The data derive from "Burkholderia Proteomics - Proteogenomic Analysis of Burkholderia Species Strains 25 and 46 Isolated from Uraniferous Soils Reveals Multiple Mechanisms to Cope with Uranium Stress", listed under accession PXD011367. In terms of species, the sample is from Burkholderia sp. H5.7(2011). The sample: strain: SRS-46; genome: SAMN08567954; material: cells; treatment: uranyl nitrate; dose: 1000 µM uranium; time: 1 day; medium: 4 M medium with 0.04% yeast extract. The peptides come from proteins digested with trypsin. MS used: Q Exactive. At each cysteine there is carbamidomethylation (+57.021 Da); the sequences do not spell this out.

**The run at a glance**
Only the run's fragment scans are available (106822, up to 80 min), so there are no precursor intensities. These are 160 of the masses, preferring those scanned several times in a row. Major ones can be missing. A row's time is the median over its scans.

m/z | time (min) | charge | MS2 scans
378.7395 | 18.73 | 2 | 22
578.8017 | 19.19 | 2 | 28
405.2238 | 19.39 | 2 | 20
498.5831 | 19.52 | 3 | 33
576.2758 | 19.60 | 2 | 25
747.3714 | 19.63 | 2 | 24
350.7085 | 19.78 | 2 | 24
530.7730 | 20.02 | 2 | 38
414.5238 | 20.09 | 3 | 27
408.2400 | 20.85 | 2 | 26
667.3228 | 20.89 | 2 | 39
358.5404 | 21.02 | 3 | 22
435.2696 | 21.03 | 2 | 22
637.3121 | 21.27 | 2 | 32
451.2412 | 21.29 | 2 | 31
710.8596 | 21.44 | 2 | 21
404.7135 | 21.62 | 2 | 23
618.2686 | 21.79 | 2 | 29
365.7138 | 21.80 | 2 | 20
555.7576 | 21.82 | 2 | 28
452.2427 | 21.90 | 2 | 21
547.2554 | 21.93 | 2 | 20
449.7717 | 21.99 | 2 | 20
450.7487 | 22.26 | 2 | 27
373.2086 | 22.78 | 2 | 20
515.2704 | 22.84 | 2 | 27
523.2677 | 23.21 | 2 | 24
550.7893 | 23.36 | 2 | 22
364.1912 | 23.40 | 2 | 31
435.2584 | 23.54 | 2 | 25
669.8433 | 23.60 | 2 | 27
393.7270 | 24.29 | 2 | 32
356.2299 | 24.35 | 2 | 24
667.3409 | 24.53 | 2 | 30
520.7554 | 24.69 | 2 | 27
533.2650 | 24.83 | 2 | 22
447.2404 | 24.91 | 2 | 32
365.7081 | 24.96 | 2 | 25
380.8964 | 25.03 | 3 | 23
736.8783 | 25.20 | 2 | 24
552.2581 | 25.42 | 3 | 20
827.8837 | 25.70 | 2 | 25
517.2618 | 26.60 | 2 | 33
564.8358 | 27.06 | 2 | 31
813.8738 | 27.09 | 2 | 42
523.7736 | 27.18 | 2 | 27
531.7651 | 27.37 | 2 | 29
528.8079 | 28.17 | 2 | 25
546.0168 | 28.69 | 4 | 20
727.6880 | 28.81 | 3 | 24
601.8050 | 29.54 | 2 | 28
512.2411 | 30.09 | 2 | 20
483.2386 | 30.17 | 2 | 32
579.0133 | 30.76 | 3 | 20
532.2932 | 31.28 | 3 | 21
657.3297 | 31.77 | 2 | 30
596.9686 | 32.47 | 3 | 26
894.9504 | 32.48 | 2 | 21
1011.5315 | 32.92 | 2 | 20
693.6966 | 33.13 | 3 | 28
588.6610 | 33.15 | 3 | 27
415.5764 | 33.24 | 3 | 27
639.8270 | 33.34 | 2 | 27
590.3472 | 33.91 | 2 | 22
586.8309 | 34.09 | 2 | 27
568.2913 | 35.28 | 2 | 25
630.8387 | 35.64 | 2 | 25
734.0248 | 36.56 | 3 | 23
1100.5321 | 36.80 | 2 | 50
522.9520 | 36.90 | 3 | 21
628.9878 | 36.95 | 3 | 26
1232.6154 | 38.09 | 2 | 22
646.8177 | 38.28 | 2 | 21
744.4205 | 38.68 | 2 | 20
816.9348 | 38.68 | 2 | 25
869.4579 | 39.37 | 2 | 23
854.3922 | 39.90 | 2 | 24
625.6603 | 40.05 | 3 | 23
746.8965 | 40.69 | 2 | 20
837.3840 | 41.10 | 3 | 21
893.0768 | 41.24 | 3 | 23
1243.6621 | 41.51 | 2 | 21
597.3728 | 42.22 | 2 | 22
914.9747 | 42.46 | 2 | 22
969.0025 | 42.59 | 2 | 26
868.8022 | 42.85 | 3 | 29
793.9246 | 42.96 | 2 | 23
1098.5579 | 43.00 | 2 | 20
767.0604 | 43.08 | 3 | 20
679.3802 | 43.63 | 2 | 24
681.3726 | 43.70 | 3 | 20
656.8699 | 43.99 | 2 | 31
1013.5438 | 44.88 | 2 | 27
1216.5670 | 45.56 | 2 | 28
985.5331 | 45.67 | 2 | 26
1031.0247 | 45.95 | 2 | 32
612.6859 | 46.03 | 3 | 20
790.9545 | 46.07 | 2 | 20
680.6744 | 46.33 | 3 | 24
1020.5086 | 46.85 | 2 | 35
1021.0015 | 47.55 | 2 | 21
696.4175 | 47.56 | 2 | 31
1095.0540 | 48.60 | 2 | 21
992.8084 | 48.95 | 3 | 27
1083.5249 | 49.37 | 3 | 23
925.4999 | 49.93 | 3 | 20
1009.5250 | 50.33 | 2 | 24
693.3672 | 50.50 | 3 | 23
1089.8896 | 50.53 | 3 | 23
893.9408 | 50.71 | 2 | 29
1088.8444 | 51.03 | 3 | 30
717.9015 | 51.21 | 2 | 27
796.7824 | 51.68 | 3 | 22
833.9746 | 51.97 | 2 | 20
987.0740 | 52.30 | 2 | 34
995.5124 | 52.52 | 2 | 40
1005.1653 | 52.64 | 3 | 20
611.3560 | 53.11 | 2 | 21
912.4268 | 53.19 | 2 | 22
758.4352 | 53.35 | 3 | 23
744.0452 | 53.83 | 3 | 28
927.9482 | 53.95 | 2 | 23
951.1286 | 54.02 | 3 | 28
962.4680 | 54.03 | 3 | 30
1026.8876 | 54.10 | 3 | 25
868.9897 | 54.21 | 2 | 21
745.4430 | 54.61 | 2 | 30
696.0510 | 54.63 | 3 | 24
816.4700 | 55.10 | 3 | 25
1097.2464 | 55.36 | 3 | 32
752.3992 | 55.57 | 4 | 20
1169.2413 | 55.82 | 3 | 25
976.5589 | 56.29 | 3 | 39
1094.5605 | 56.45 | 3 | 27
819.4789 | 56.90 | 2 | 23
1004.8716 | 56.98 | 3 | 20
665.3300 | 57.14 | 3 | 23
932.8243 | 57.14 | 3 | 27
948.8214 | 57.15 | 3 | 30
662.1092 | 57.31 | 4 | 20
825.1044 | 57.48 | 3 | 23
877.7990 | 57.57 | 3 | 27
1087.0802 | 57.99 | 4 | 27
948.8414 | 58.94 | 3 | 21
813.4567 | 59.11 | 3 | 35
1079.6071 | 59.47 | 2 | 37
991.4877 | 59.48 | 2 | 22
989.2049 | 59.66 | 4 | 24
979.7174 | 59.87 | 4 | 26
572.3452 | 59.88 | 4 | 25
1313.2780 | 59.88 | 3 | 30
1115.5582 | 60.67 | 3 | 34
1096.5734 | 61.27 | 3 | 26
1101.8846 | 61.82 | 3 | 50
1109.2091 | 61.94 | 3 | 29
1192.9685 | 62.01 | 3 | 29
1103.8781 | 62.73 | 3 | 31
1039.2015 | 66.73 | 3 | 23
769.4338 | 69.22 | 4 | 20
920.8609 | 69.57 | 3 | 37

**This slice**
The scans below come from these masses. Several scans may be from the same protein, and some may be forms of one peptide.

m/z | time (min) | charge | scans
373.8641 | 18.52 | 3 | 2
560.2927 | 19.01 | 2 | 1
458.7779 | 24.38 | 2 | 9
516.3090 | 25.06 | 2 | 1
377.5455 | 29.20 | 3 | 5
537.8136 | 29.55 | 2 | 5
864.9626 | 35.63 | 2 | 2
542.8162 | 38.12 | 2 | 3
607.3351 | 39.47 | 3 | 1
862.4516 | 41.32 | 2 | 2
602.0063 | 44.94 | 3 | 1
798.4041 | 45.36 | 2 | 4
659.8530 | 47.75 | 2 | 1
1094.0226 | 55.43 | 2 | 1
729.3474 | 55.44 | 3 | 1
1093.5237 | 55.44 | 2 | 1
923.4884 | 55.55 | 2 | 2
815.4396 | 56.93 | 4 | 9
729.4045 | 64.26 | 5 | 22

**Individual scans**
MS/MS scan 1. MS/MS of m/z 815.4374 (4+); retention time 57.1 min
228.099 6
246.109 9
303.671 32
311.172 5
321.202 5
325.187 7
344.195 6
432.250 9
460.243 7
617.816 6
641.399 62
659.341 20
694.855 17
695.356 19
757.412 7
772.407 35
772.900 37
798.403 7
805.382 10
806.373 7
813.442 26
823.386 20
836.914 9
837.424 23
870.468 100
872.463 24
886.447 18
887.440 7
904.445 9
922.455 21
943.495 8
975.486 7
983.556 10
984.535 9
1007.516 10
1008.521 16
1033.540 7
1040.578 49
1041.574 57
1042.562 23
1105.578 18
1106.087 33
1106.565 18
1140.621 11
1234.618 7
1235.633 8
Matched peaks: 641.399: y_6, 321.202: y_6(2+), 813.442: y_8 +GD, 870.468: y_9 +G, 983.556: y_10 +I, 1040.578: y_11 +G, 246.109: b_3 +SGT, 460.243: b_5 +LT, 823.386: b_8 +YEA, 922.455: b_9 +V, 1234.618: b_12 +AQL, 228.099: b_3-H2O, 805.382: b_8-H2O, 904.445: b_9-H2O, 975.486: b_10-H2O, 325.187: internal PIN, 1041.574: y_11 13C
Proposed peptide: SGTLTYEAVAQLTALGLGQSSAVGIGGDPINGLK
How sure: high
From: Succinate--CoA ligase [ADP-forming] subunit alpha (sucD, A0A1R1JDN7, Burkholderia ubonensis)

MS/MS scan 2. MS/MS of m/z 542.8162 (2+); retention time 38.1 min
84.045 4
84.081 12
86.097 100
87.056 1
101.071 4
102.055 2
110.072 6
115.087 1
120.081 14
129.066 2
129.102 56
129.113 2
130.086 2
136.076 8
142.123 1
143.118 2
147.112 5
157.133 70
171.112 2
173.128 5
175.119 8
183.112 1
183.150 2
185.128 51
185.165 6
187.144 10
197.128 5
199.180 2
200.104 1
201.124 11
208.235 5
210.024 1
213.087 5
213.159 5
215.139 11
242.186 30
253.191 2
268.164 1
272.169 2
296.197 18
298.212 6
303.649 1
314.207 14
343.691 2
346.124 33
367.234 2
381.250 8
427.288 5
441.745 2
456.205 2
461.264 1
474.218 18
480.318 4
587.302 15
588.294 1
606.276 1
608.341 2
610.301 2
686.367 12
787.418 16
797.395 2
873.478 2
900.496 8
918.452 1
Matched peaks: no ion series assigned
Proposed peptide: unknown

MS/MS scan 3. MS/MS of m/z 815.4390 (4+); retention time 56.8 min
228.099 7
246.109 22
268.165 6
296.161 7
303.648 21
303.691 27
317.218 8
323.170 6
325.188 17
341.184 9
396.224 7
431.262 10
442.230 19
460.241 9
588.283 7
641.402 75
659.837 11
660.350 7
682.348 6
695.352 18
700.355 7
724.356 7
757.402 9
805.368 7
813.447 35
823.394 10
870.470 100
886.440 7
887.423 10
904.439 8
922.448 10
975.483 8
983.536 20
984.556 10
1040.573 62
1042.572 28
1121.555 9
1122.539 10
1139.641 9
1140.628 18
Same precursor as scan 1 and at about the same time. The peaks in common include that scan's b_3, b_5, b_8, b_9, y_6, y_8, y_9 and y_11.
Matched peaks: 317.218: y_3 +GLK, 431.262: y_4 +N, 641.402: y_6 +PI, 813.447: y_8 +GD, 870.470: y_9 +G, 1040.573: y_11 +GI, 1139.641: y_12 +V, 246.109: b_3 +SGT, 460.241: b_5 +LT, 823.394: b_8 +YEA, 922.448: b_9 +V, 1121.555: b_11 +AQ, 228.099: b_3-H2O, 341.184: b_4-H2O, 442.230: b_5-H2O, 805.368: b_8-H2O, 904.439: b_9-H2O, 975.483: b_10-H2O, 325.188: internal PIN
Proposed peptide: SGTLTYEAVAQLTALGLGQSSAVGIGGDPINGLK
How sure: high
From: Succinate--CoA ligase [ADP-forming] subunit alpha (sucD, A0A1R1JDN7, Burkholderia ubonensis)

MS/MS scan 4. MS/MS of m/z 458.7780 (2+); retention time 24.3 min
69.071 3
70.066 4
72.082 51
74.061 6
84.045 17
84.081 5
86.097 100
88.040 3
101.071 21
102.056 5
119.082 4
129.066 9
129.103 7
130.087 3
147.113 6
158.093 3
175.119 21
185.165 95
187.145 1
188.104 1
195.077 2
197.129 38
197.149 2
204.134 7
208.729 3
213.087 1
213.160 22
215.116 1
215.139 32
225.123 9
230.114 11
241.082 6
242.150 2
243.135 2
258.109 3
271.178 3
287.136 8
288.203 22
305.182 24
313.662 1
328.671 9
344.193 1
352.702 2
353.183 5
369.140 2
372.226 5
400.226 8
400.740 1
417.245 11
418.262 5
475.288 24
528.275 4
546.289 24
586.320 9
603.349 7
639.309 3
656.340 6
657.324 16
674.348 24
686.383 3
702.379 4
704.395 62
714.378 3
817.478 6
Matched peaks: 147.113: y_1 +K, 204.134: y_2 +G, 305.182: y_3 +T, 418.262: y_4 +I, 475.288: y_5 +G, 603.349: y_6 +Q, 704.395: y_7 +T, 352.702: y_7(2+), 817.478: y_8 +I, 213.160: b_2 +VI, 129.103: y_1-H2O, 130.087: y_1-NH3, 586.320: y_6-NH3, 686.383: y_7-H2O, 185.165: a_2, 187.145: internal IT-CO, 197.129: internal IT-H2O, 215.139: internal IT, 230.114: internal TQ, 287.136: internal TQG, 72.082: imm(V), 74.061: imm(T), 84.045: imm(Q-NH3), 84.081: imm(K-NH3), 86.097: imm(L/I), 101.071: imm(Q)
Proposed peptide: VITQGITGK
How sure: very high
From: Succinate--CoA ligase [ADP-forming] subunit alpha (sucD, A0A1R1JDN7, Burkholderia ubonensis)

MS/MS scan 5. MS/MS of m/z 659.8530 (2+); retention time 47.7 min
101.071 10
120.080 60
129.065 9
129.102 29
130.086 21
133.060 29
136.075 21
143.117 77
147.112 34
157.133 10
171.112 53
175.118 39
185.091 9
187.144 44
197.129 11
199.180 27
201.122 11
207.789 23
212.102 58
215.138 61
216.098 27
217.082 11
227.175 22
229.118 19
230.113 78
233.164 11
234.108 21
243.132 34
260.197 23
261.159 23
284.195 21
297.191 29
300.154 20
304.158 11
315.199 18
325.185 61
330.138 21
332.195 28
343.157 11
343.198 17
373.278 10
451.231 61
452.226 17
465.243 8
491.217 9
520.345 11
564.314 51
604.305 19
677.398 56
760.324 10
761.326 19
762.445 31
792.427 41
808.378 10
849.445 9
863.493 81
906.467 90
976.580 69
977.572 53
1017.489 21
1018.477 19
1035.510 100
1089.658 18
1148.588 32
Matched peaks: 175.118: y_1 +R, 304.158: y_2 +E, 451.231: y_3 +F, 564.314: y_4 +I, 677.398: y_5 +I, 792.427: y_6 +D, 906.467: y_7 +N, 1035.510: y_8 +E, 1148.588: y_9 +L, 171.112: b_2 +GL, 284.195: b_3 +L, 1017.489: y_8-H2O, 1018.477: y_8-NH3, 143.117: a_2, 120.080: imm(F)
Proposed peptide: GLLENDIIFER
How sure: very high
From: FAD assembly factor SdhE (C5615_28550, A0A0J5WAG9, Burkholderia cepacia)

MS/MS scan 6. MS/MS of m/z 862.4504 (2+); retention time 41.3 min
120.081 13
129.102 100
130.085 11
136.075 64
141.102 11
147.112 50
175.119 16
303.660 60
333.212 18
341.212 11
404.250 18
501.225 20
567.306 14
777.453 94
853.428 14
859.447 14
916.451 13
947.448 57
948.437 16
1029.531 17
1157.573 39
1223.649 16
Matched peaks: 147.112: y_1 +K, 333.212: y_3 +SV, 404.250: y_4 +A, 567.306: y_5 +Y, 777.453: y_7 +PI, 1223.649: y_11, 501.225: b_5, 947.448: b_9, 1157.573: b_11 +PI, 129.102: y_1-H2O, 130.085: y_1-NH3, 853.428: parent-H2O(2+), 120.081: imm(F), 136.075: imm(Y)
Proposed peptide: KAGEDFEGIPIYASVK
How sure: high
From: Succinate--CoA ligase [ADP-forming] subunit alpha (sucD, A0A1R1JDN7, Burkholderia ubonensis)

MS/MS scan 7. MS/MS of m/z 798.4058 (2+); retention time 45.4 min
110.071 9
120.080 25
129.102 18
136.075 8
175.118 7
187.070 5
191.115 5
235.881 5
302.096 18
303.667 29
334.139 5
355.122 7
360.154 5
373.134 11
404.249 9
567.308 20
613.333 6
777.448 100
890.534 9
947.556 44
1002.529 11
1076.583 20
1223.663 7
Relative to scan 6, the neutral mass is about 128.09 Da lighter. Recurring here: scan 6's y_4, y_5, y_7 and y_11. Moved by the same mass: that scan's b_5 to 373.134 (b_4 here).
Matched peaks: 404.249: y_4, 567.308: y_5 +Y, 777.448: y_7 +PI, 890.534: y_8 +I, 947.556: y_9 +G, 1223.663: y_11 +FE, 373.134: b_4, 129.102: y_1-H2O, 355.122: b_4-H2O, 187.070: internal GE, 302.096: internal GED, 334.139: internal FEG, 120.080: imm(F), 136.075: imm(Y)
Proposed peptide: AGEDFEGIPIYASVK
How sure: very high
From: Succinate--CoA ligase [ADP-forming] subunit alpha (sucD, A0A1R1JDN7, Burkholderia ubonensis)

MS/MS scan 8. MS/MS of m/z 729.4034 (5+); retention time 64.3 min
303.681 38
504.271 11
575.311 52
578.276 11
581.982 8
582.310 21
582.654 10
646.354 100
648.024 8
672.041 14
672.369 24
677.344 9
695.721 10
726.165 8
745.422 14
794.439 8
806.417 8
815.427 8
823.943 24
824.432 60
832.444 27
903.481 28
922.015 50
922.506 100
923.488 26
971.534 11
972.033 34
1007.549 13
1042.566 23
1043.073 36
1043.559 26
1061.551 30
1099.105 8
Matched peaks: no ion series assigned
Proposed peptide: unassigned

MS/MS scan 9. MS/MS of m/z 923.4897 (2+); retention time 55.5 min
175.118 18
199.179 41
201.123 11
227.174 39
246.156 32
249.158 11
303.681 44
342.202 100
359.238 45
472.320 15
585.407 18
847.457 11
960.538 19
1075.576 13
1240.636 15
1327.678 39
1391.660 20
Matched peaks: 175.118: y_1 +R, 246.156: y_2 +A, 359.238: y_3 +L, 472.320: y_4 +L, 585.407: y_5 +L, 847.457: y_7 +M(+15.99)D, 960.538: y_8 +L, 1075.576: y_9 +D, 1391.660: y_12 +SDN, 227.174: b_2 +LL, 342.202: b_3 +D, 1327.678: y_12-CH4SO, 199.179: a_2, 201.123: internal LS
Proposed peptide: LLDLSDNDLM(+15.99)DLLLAR
How sure: very high
From: FAD assembly factor SdhE (C5615_28550, A0A0J5WAG9, Burkholderia cepacia)

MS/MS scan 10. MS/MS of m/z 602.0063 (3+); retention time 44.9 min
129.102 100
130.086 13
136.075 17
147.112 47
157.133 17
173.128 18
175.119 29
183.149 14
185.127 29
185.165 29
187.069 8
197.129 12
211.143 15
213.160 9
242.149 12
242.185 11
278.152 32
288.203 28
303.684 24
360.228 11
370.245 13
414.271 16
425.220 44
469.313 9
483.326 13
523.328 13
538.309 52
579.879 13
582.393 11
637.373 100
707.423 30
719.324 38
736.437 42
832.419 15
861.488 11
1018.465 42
Matched peaks: 147.112: y_1 +K, 278.152: y_2 +M, 425.220: y_3 +F, 538.309: y_4 +L, 637.373: y_5 +V, 736.437: y_6 +V, 242.185: b_2 +IK, 370.245: b_3 +Q, 483.326: b_4 +I, 582.393: b_5 +V, 129.102: y_1-H2O, 130.086: y_1-NH3, 185.165: internal IV-CO, 213.160: internal IV, 242.149: internal QI, 360.228: internal VLF, 469.313: internal KQIV
Proposed peptide: IKQIVDENQVVLFMK
How sure: very high
From: Glutaredoxin (grxD, A0A118SQR5, Burkholderia ubonensis)

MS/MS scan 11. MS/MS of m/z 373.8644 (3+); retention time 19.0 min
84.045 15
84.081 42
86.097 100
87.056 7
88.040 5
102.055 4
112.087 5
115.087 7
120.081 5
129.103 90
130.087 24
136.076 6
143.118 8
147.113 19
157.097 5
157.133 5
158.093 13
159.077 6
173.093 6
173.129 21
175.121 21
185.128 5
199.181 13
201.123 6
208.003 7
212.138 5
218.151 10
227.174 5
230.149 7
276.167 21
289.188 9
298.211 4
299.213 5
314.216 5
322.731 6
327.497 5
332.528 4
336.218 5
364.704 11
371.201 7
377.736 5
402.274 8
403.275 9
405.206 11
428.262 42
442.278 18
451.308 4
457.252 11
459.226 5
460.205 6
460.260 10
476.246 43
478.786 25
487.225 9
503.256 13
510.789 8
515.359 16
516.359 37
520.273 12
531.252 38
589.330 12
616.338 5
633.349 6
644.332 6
Matched peaks: 175.121: y_1 +R, 276.167: y_2 +T, 405.206: y_3 +E, 476.246: y_4 +A, 589.330: y_5 +I, 531.252: b_5, 644.332: b_6 +I, 158.093: y_1-NH3, 503.256: a_5, 616.338: a_6, 84.045: imm(E-H2O), 86.097: imm(L/I), 88.040: imm(D), 102.055: imm(E), 112.087: imm(R-NH3)
Proposed peptide: SRDTAIAETR
How sure: very high
From: RES domain-containing protein (NCTC10661_00386, A0AAE8N9Z6, Burkholderia cepacia)

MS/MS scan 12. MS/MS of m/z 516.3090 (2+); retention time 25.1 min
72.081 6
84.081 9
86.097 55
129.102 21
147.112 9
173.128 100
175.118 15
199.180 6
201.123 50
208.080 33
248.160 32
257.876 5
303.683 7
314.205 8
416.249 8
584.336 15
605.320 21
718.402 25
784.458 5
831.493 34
Matched peaks: 147.112: y_1 +K, 248.160: y_2 +T, 605.320: y_5 +NKD, 718.402: y_6 +I, 831.493: y_7 +L, 416.249: y_7(2+), 201.123: b_2 +SI, 314.205: b_3 +L, 784.458: b_7, 129.102: y_1-H2O, 173.128: a_2, 84.081: imm(K-NH3), 86.097: imm(L/I)
Proposed peptide: SILINKDTK
How sure: very high
From: Succinate--CoA ligase [ADP-forming] subunit alpha (sucD, A0A1R1JDN7, Burkholderia ubonensis)

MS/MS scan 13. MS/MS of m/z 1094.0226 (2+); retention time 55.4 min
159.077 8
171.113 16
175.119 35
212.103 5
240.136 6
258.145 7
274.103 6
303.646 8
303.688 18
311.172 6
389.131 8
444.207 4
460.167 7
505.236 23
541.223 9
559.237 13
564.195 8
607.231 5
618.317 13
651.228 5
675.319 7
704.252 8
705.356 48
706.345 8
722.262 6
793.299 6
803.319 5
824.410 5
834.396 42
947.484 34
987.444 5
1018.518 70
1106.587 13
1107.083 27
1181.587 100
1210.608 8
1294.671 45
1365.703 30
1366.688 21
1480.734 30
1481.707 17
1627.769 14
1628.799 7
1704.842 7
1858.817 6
Matched peaks: 175.119: y_1 +R, 505.236: y_4 +TND, 618.317: y_5 +L, 705.356: y_6 +S, 834.396: y_7 +E, 947.484: y_8 +L, 1018.518: y_9 +A, 1181.587: y_10 +Y, 1294.671: y_11 +L, 1365.703: y_12 +A, 1480.734: y_13 +D, 171.113: b_2 +VA, 258.145: b_3 +S, 444.207: b_5 +AD, 559.237: b_6 +D, 1481.707: b_14, 240.136: b_3-H2O, 311.172: b_4-H2O, 541.223: b_6-H2O, 803.319: b_8-H2O, 987.444: b_10-H2O, 159.077: internal AS, 274.103: internal SAD, 389.131: internal SADD
Proposed peptide: VASADDFDALYALESLTNDR selected as M+1
How sure: very high
From: RES domain-containing protein (NCTC10661_00386, A0AAE8N9Z6, Burkholderia cepacia)

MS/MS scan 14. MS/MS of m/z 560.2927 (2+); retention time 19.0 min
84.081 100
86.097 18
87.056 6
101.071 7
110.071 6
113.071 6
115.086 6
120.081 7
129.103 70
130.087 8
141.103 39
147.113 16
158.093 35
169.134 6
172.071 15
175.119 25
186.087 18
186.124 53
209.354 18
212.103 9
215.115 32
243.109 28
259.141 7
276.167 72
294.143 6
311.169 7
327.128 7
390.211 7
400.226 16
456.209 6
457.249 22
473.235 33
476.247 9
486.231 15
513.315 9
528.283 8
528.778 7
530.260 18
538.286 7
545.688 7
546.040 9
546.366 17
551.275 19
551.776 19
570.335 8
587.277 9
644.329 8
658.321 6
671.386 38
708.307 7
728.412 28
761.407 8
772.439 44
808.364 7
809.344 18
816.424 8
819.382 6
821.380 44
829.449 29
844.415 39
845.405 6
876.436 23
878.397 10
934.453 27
Same neutral mass as scan 11, in a different charge state and at about the same time. Shared peaks include that scan's b_6, y_1, y_2 and y_4.
Matched peaks: 175.119: y_1 +R, 276.167: y_2 +T, 476.247: y_4 +AE, 761.407: y_7 +TAI, 876.436: y_8 +D, 644.329: b_6, 844.415: b_8 +AE, 473.235: b_9(2+) +T, 158.093: y_1-NH3, 259.141: y_2-NH3, 816.424: a_8, 551.275: parent-H2O(2+), 551.776: parent-NH3(2+), 86.097: imm(L/I)
Proposed peptide: SRDTAIAETR
How sure: high
From: RES domain-containing protein (NCTC10661_00386, A0AAE8N9Z6, Burkholderia cepacia)

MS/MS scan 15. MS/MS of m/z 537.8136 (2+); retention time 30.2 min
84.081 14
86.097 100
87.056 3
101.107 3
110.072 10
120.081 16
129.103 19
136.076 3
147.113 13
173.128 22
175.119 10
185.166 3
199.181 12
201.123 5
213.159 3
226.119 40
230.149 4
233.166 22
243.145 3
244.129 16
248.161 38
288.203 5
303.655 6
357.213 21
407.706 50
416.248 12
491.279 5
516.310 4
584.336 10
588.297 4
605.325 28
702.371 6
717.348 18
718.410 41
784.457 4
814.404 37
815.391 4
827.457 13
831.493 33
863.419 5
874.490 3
Against scan 12, this peptide measures about 43.01 Da heavier. Shared peaks include scan 12's y_1, y_2, y_5, y_6, y_7 and y_7(2+). Moved by the same mass: that scan's b_2 to 244.129, b_3 to 357.213, b_7 to 827.457.
Matched peaks: 147.113: y_1 +K, 248.161: y_2 +T, 491.279: y_4 +KD, 605.325: y_5 +N, 718.410: y_6 +I, 831.493: y_7 +L, 416.248: y_7(2+), 244.129: b_2 +(+43.01)-SI, 357.213: b_3 +L, 584.336: b_5 +IN, 827.457: b_7 +KD, 129.103: y_1-H2O, 230.149: y_2-H2O, 588.297: y_5-NH3, 226.119: b_2-H2O, 243.145: internal NK, 84.081: imm(K-NH3), 86.097: imm(L/I), 87.056: imm(N), 101.107: imm(K)
Proposed peptide: (+43.01)-SILINKDTK
How sure: high
From: Succinate--CoA ligase [ADP-forming] subunit alpha (sucD, A0A1R1JDN7, Burkholderia ubonensis)

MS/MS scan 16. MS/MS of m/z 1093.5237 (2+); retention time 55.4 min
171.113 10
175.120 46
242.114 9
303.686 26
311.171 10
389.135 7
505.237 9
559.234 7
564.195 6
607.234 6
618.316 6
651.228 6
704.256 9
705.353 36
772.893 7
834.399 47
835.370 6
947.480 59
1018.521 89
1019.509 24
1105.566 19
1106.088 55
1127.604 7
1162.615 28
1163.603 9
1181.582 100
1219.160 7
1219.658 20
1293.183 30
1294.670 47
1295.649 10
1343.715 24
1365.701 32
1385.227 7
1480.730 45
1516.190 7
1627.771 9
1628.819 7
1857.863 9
Matched peaks: 175.120: y_1 +R, 505.237: y_4 +TND, 618.316: y_5 +L, 705.353: y_6 +S, 834.399: y_7 +E, 947.480: y_8 +L, 1018.521: y_9 +A, 1181.582: y_10 +Y, 1294.670: y_11 +L, 1365.701: y_12 +A, 1480.730: y_13 +D, 1627.771: y_14 +F, 1857.863: y_16 +DD, 171.113: b_2 +VA, 559.234: b_6, 311.171: b_4-H2O
Proposed peptide: VASADDFDALYALESLTNDR
How sure: very high
From: RES domain-containing protein (NCTC10661_00386, A0AAE8N9Z6, Burkholderia cepacia)

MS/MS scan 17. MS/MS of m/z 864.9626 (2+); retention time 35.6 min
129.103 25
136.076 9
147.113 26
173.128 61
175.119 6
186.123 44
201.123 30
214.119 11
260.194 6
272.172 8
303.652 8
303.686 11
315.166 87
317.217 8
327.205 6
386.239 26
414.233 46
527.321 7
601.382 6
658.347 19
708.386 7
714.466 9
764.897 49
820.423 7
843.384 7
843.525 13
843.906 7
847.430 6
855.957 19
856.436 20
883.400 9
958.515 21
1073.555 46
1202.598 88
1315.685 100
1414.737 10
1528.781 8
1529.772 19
Matched peaks: 147.113: y_1 +K, 260.194: y_2 +I, 317.217: y_3 +G, 601.382: y_5 +RQ, 714.466: y_6 +I, 958.515: y_8 +DE, 1073.555: y_9 +D, 1202.598: y_10 +E, 1315.685: y_11 +L, 658.347: y_11(2+), 1414.737: y_12 +V, 1528.781: y_13 +N, 764.897: y_13(2+), 201.123: b_2 +TV, 315.166: b_3 +N, 414.233: b_4 +V, 527.321: b_5 +L, 129.103: y_1-H2O, 173.128: a_2, 386.239: a_4, 855.957: parent-H2O(2+), 856.436: parent-NH3(2+), 186.123: internal VN-CO, 214.119: internal VN, 327.205: internal NVL
Proposed peptide: TVNVLEDDEIRQGIK
How sure: very high
From: Glutaredoxin (grxD, A0A118SQR5, Burkholderia ubonensis)

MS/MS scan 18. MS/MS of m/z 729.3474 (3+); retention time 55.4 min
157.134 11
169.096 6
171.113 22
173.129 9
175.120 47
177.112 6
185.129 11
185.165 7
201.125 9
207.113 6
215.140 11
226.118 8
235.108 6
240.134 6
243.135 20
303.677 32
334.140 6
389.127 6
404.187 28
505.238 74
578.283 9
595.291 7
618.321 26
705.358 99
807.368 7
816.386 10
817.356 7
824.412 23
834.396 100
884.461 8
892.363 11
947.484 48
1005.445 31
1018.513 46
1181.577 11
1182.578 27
The same neutral mass as scan 16, in a different charge state and at about the same time. Recurring here: scan 16's y_1, y_4, y_5, y_6, y_7, y_8, y_9 and y_10.
Matched peaks: 175.120: y_1 +R, 404.187: y_3 +ND, 505.238: y_4 +T, 618.321: y_5 +L, 705.358: y_6 +S, 834.396: y_7 +E, 947.484: y_8 +L, 1018.513: y_9 +A, 1181.577: y_10 +Y, 171.113: b_2 +VA, 892.363: b_9, 1005.445: b_10 +L, 816.386: y_7-H2O, 817.356: y_7-NH3, 240.134: b_3-H2O, 157.134: internal AL-CO, 173.129: internal SL-CO, 185.129: internal AL, 201.125: internal SL, 207.113: internal YA-CO, 215.140: internal LT, 235.108: internal YA, 243.135: internal LE, 334.140: internal FDA
Proposed peptide: VASADDFDALYALESLTNDR
How sure: very high
From: RES domain-containing protein (NCTC10661_00386, A0AAE8N9Z6, Burkholderia cepacia)

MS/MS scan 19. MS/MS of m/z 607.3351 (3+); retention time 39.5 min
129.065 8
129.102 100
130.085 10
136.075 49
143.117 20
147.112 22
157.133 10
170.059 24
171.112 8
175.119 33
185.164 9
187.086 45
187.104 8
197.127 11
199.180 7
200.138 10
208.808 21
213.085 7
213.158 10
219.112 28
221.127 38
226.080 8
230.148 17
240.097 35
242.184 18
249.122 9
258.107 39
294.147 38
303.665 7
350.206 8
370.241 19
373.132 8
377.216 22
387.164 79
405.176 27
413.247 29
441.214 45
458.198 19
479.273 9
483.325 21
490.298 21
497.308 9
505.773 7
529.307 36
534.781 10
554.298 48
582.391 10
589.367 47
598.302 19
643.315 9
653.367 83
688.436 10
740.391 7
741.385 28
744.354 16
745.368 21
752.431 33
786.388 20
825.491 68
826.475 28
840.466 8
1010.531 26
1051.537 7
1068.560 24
Compared with scan 10, the neutral mass is about 15.99 Da heavier. Shared peaks include that scan's b_2, b_3, b_4, b_5 and y_1. Shifted by that mass: that scan's y_2 to 294.147, y_3 to 441.214, y_4 to 554.298, y_5 to 653.367, y_6 to 752.431.
Matched peaks: 147.112: y_1 +K, 294.147: y_2 +M(+15.99), 441.214: y_3 +F, 554.298: y_4 +L, 653.367: y_5 +V, 752.431: y_6 +V, 242.184: b_2 +IK, 370.241: b_3 +Q, 483.325: b_4 +I, 582.391: b_5 +V, 1068.560: b_9, 534.781: b_9(2+), 129.102: y_1-H2O, 130.085: y_1-NH3, 230.148: y_2-CH4SO, 377.216: y_3-CH4SO, 490.298: y_4-CH4SO, 589.367: y_5-CH4SO, 688.436: y_6-CH4SO, 1051.537: b_9-NH3
Proposed peptide: IKQIVDENQVVLFM(+15.99)K
How sure: very high
From: Glutaredoxin (grxD, A0A118SQR5, Burkholderia ubonensis)

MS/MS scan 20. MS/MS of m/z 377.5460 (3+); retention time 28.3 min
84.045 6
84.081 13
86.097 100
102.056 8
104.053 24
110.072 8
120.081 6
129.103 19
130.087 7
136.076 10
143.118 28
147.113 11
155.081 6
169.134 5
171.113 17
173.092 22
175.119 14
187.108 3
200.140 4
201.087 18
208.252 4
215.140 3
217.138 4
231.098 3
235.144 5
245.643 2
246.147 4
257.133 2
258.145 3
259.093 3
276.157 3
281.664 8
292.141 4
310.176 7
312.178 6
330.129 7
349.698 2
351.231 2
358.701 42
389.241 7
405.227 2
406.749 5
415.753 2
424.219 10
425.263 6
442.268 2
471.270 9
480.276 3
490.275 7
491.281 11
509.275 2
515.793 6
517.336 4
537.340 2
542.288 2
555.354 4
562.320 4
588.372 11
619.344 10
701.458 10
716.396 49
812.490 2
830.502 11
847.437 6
Matched peaks: 175.119: y_1 +R, 312.178: y_2 +H, 425.263: y_3 +I, 562.320: y_4 +H, 281.664: y_4(2+), 619.344: y_5 +G, 310.176: y_5(2+), 716.396: y_6 +P, 358.701: y_6(2+), 847.437: y_7 +M, 424.219: y_7(2+), 509.275: y_9(2+) +GI, 171.113: b_2 +IG, 143.118: a_2, 155.081: internal PG, 292.141: internal PGH, 405.227: internal PGHI, 542.288: internal PGHIH, 86.097: imm(L/I), 104.053: imm(M), 110.072: imm(H)
Proposed peptide: IGIMPGHIHR
How sure: very high
From: Succinate--CoA ligase [ADP-forming] subunit alpha (sucD, A0A1R1JDN7, Burkholderia ubonensis)

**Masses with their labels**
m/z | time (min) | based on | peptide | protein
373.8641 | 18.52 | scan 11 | SRDTAIAETR | RES domain-containing protein (A0AAE8N9Z6)
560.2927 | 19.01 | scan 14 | SRDTAIAETR | RES domain-containing protein (A0AAE8N9Z6)
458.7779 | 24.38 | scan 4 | VITQGITGK | sucD
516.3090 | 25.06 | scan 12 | SILINKDTK | sucD
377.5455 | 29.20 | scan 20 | IGIMPGHIHR | sucD
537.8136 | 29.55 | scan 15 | (+43.01)-SILINKDTK | sucD
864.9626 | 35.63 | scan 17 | TVNVLEDDEIRQGIK | grxD
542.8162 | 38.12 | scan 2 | unknown | -
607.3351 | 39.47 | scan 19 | IKQIVDENQVVLFM(+15.99)K | grxD
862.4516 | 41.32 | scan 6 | KAGEDFEGIPIYASVK | sucD
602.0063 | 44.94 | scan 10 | IKQIVDENQVVLFMK | grxD
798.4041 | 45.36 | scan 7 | AGEDFEGIPIYASVK | sucD
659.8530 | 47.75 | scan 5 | GLLENDIIFER | FAD assembly factor SdhE (A0A0J5WAG9)
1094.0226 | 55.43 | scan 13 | VASADDFDALYALESLTNDR selected as M+1 | RES domain-containing protein (A0AAE8N9Z6)
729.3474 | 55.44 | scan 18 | VASADDFDALYALESLTNDR | RES domain-containing protein (A0AAE8N9Z6)
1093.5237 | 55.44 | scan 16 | VASADDFDALYALESLTNDR | RES domain-containing protein (A0AAE8N9Z6)
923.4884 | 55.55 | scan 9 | LLDLSDNDLM(+15.99)DLLLAR | FAD assembly factor SdhE (A0A0J5WAG9)
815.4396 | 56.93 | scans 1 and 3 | SGTLTYEAVAQLTALGLGQSSAVGIGGDPINGLK | sucD
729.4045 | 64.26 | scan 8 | unknown | -

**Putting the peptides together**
- Scans 1, 3, 4, 6, 7, 12, 15 and 20: 6 peptides of Succinate--CoA ligase [ADP-forming] subunit alpha (sucD, A0A1R1JDN7, Burkholderia ubonensis). These scans cover residues 2-19, 46-61, 140-149 and 159-192 of its 293 residues.
- Scans 5 and 9: 2 peptides of FAD assembly factor SdhE (C5615_28550, A0A0J5WAG9, Burkholderia cepacia). These scans cover residues 23-33 and 53-68 of its 90 residues.
- Scans 10, 17 and 19: 2 peptides of Glutaredoxin (grxD, A0A118SQR5, Burkholderia ubonensis). These scans cover residues 7-21 and 49-63 of its 103 residues.
- Scans 11, 13, 14, 16 and 18: 2 peptides of RES domain-containing protein (NCTC10661_00386, A0AAE8N9Z6, Burkholderia cepacia). These scans cover residues 37-56 and 108-117 of its 233 residues.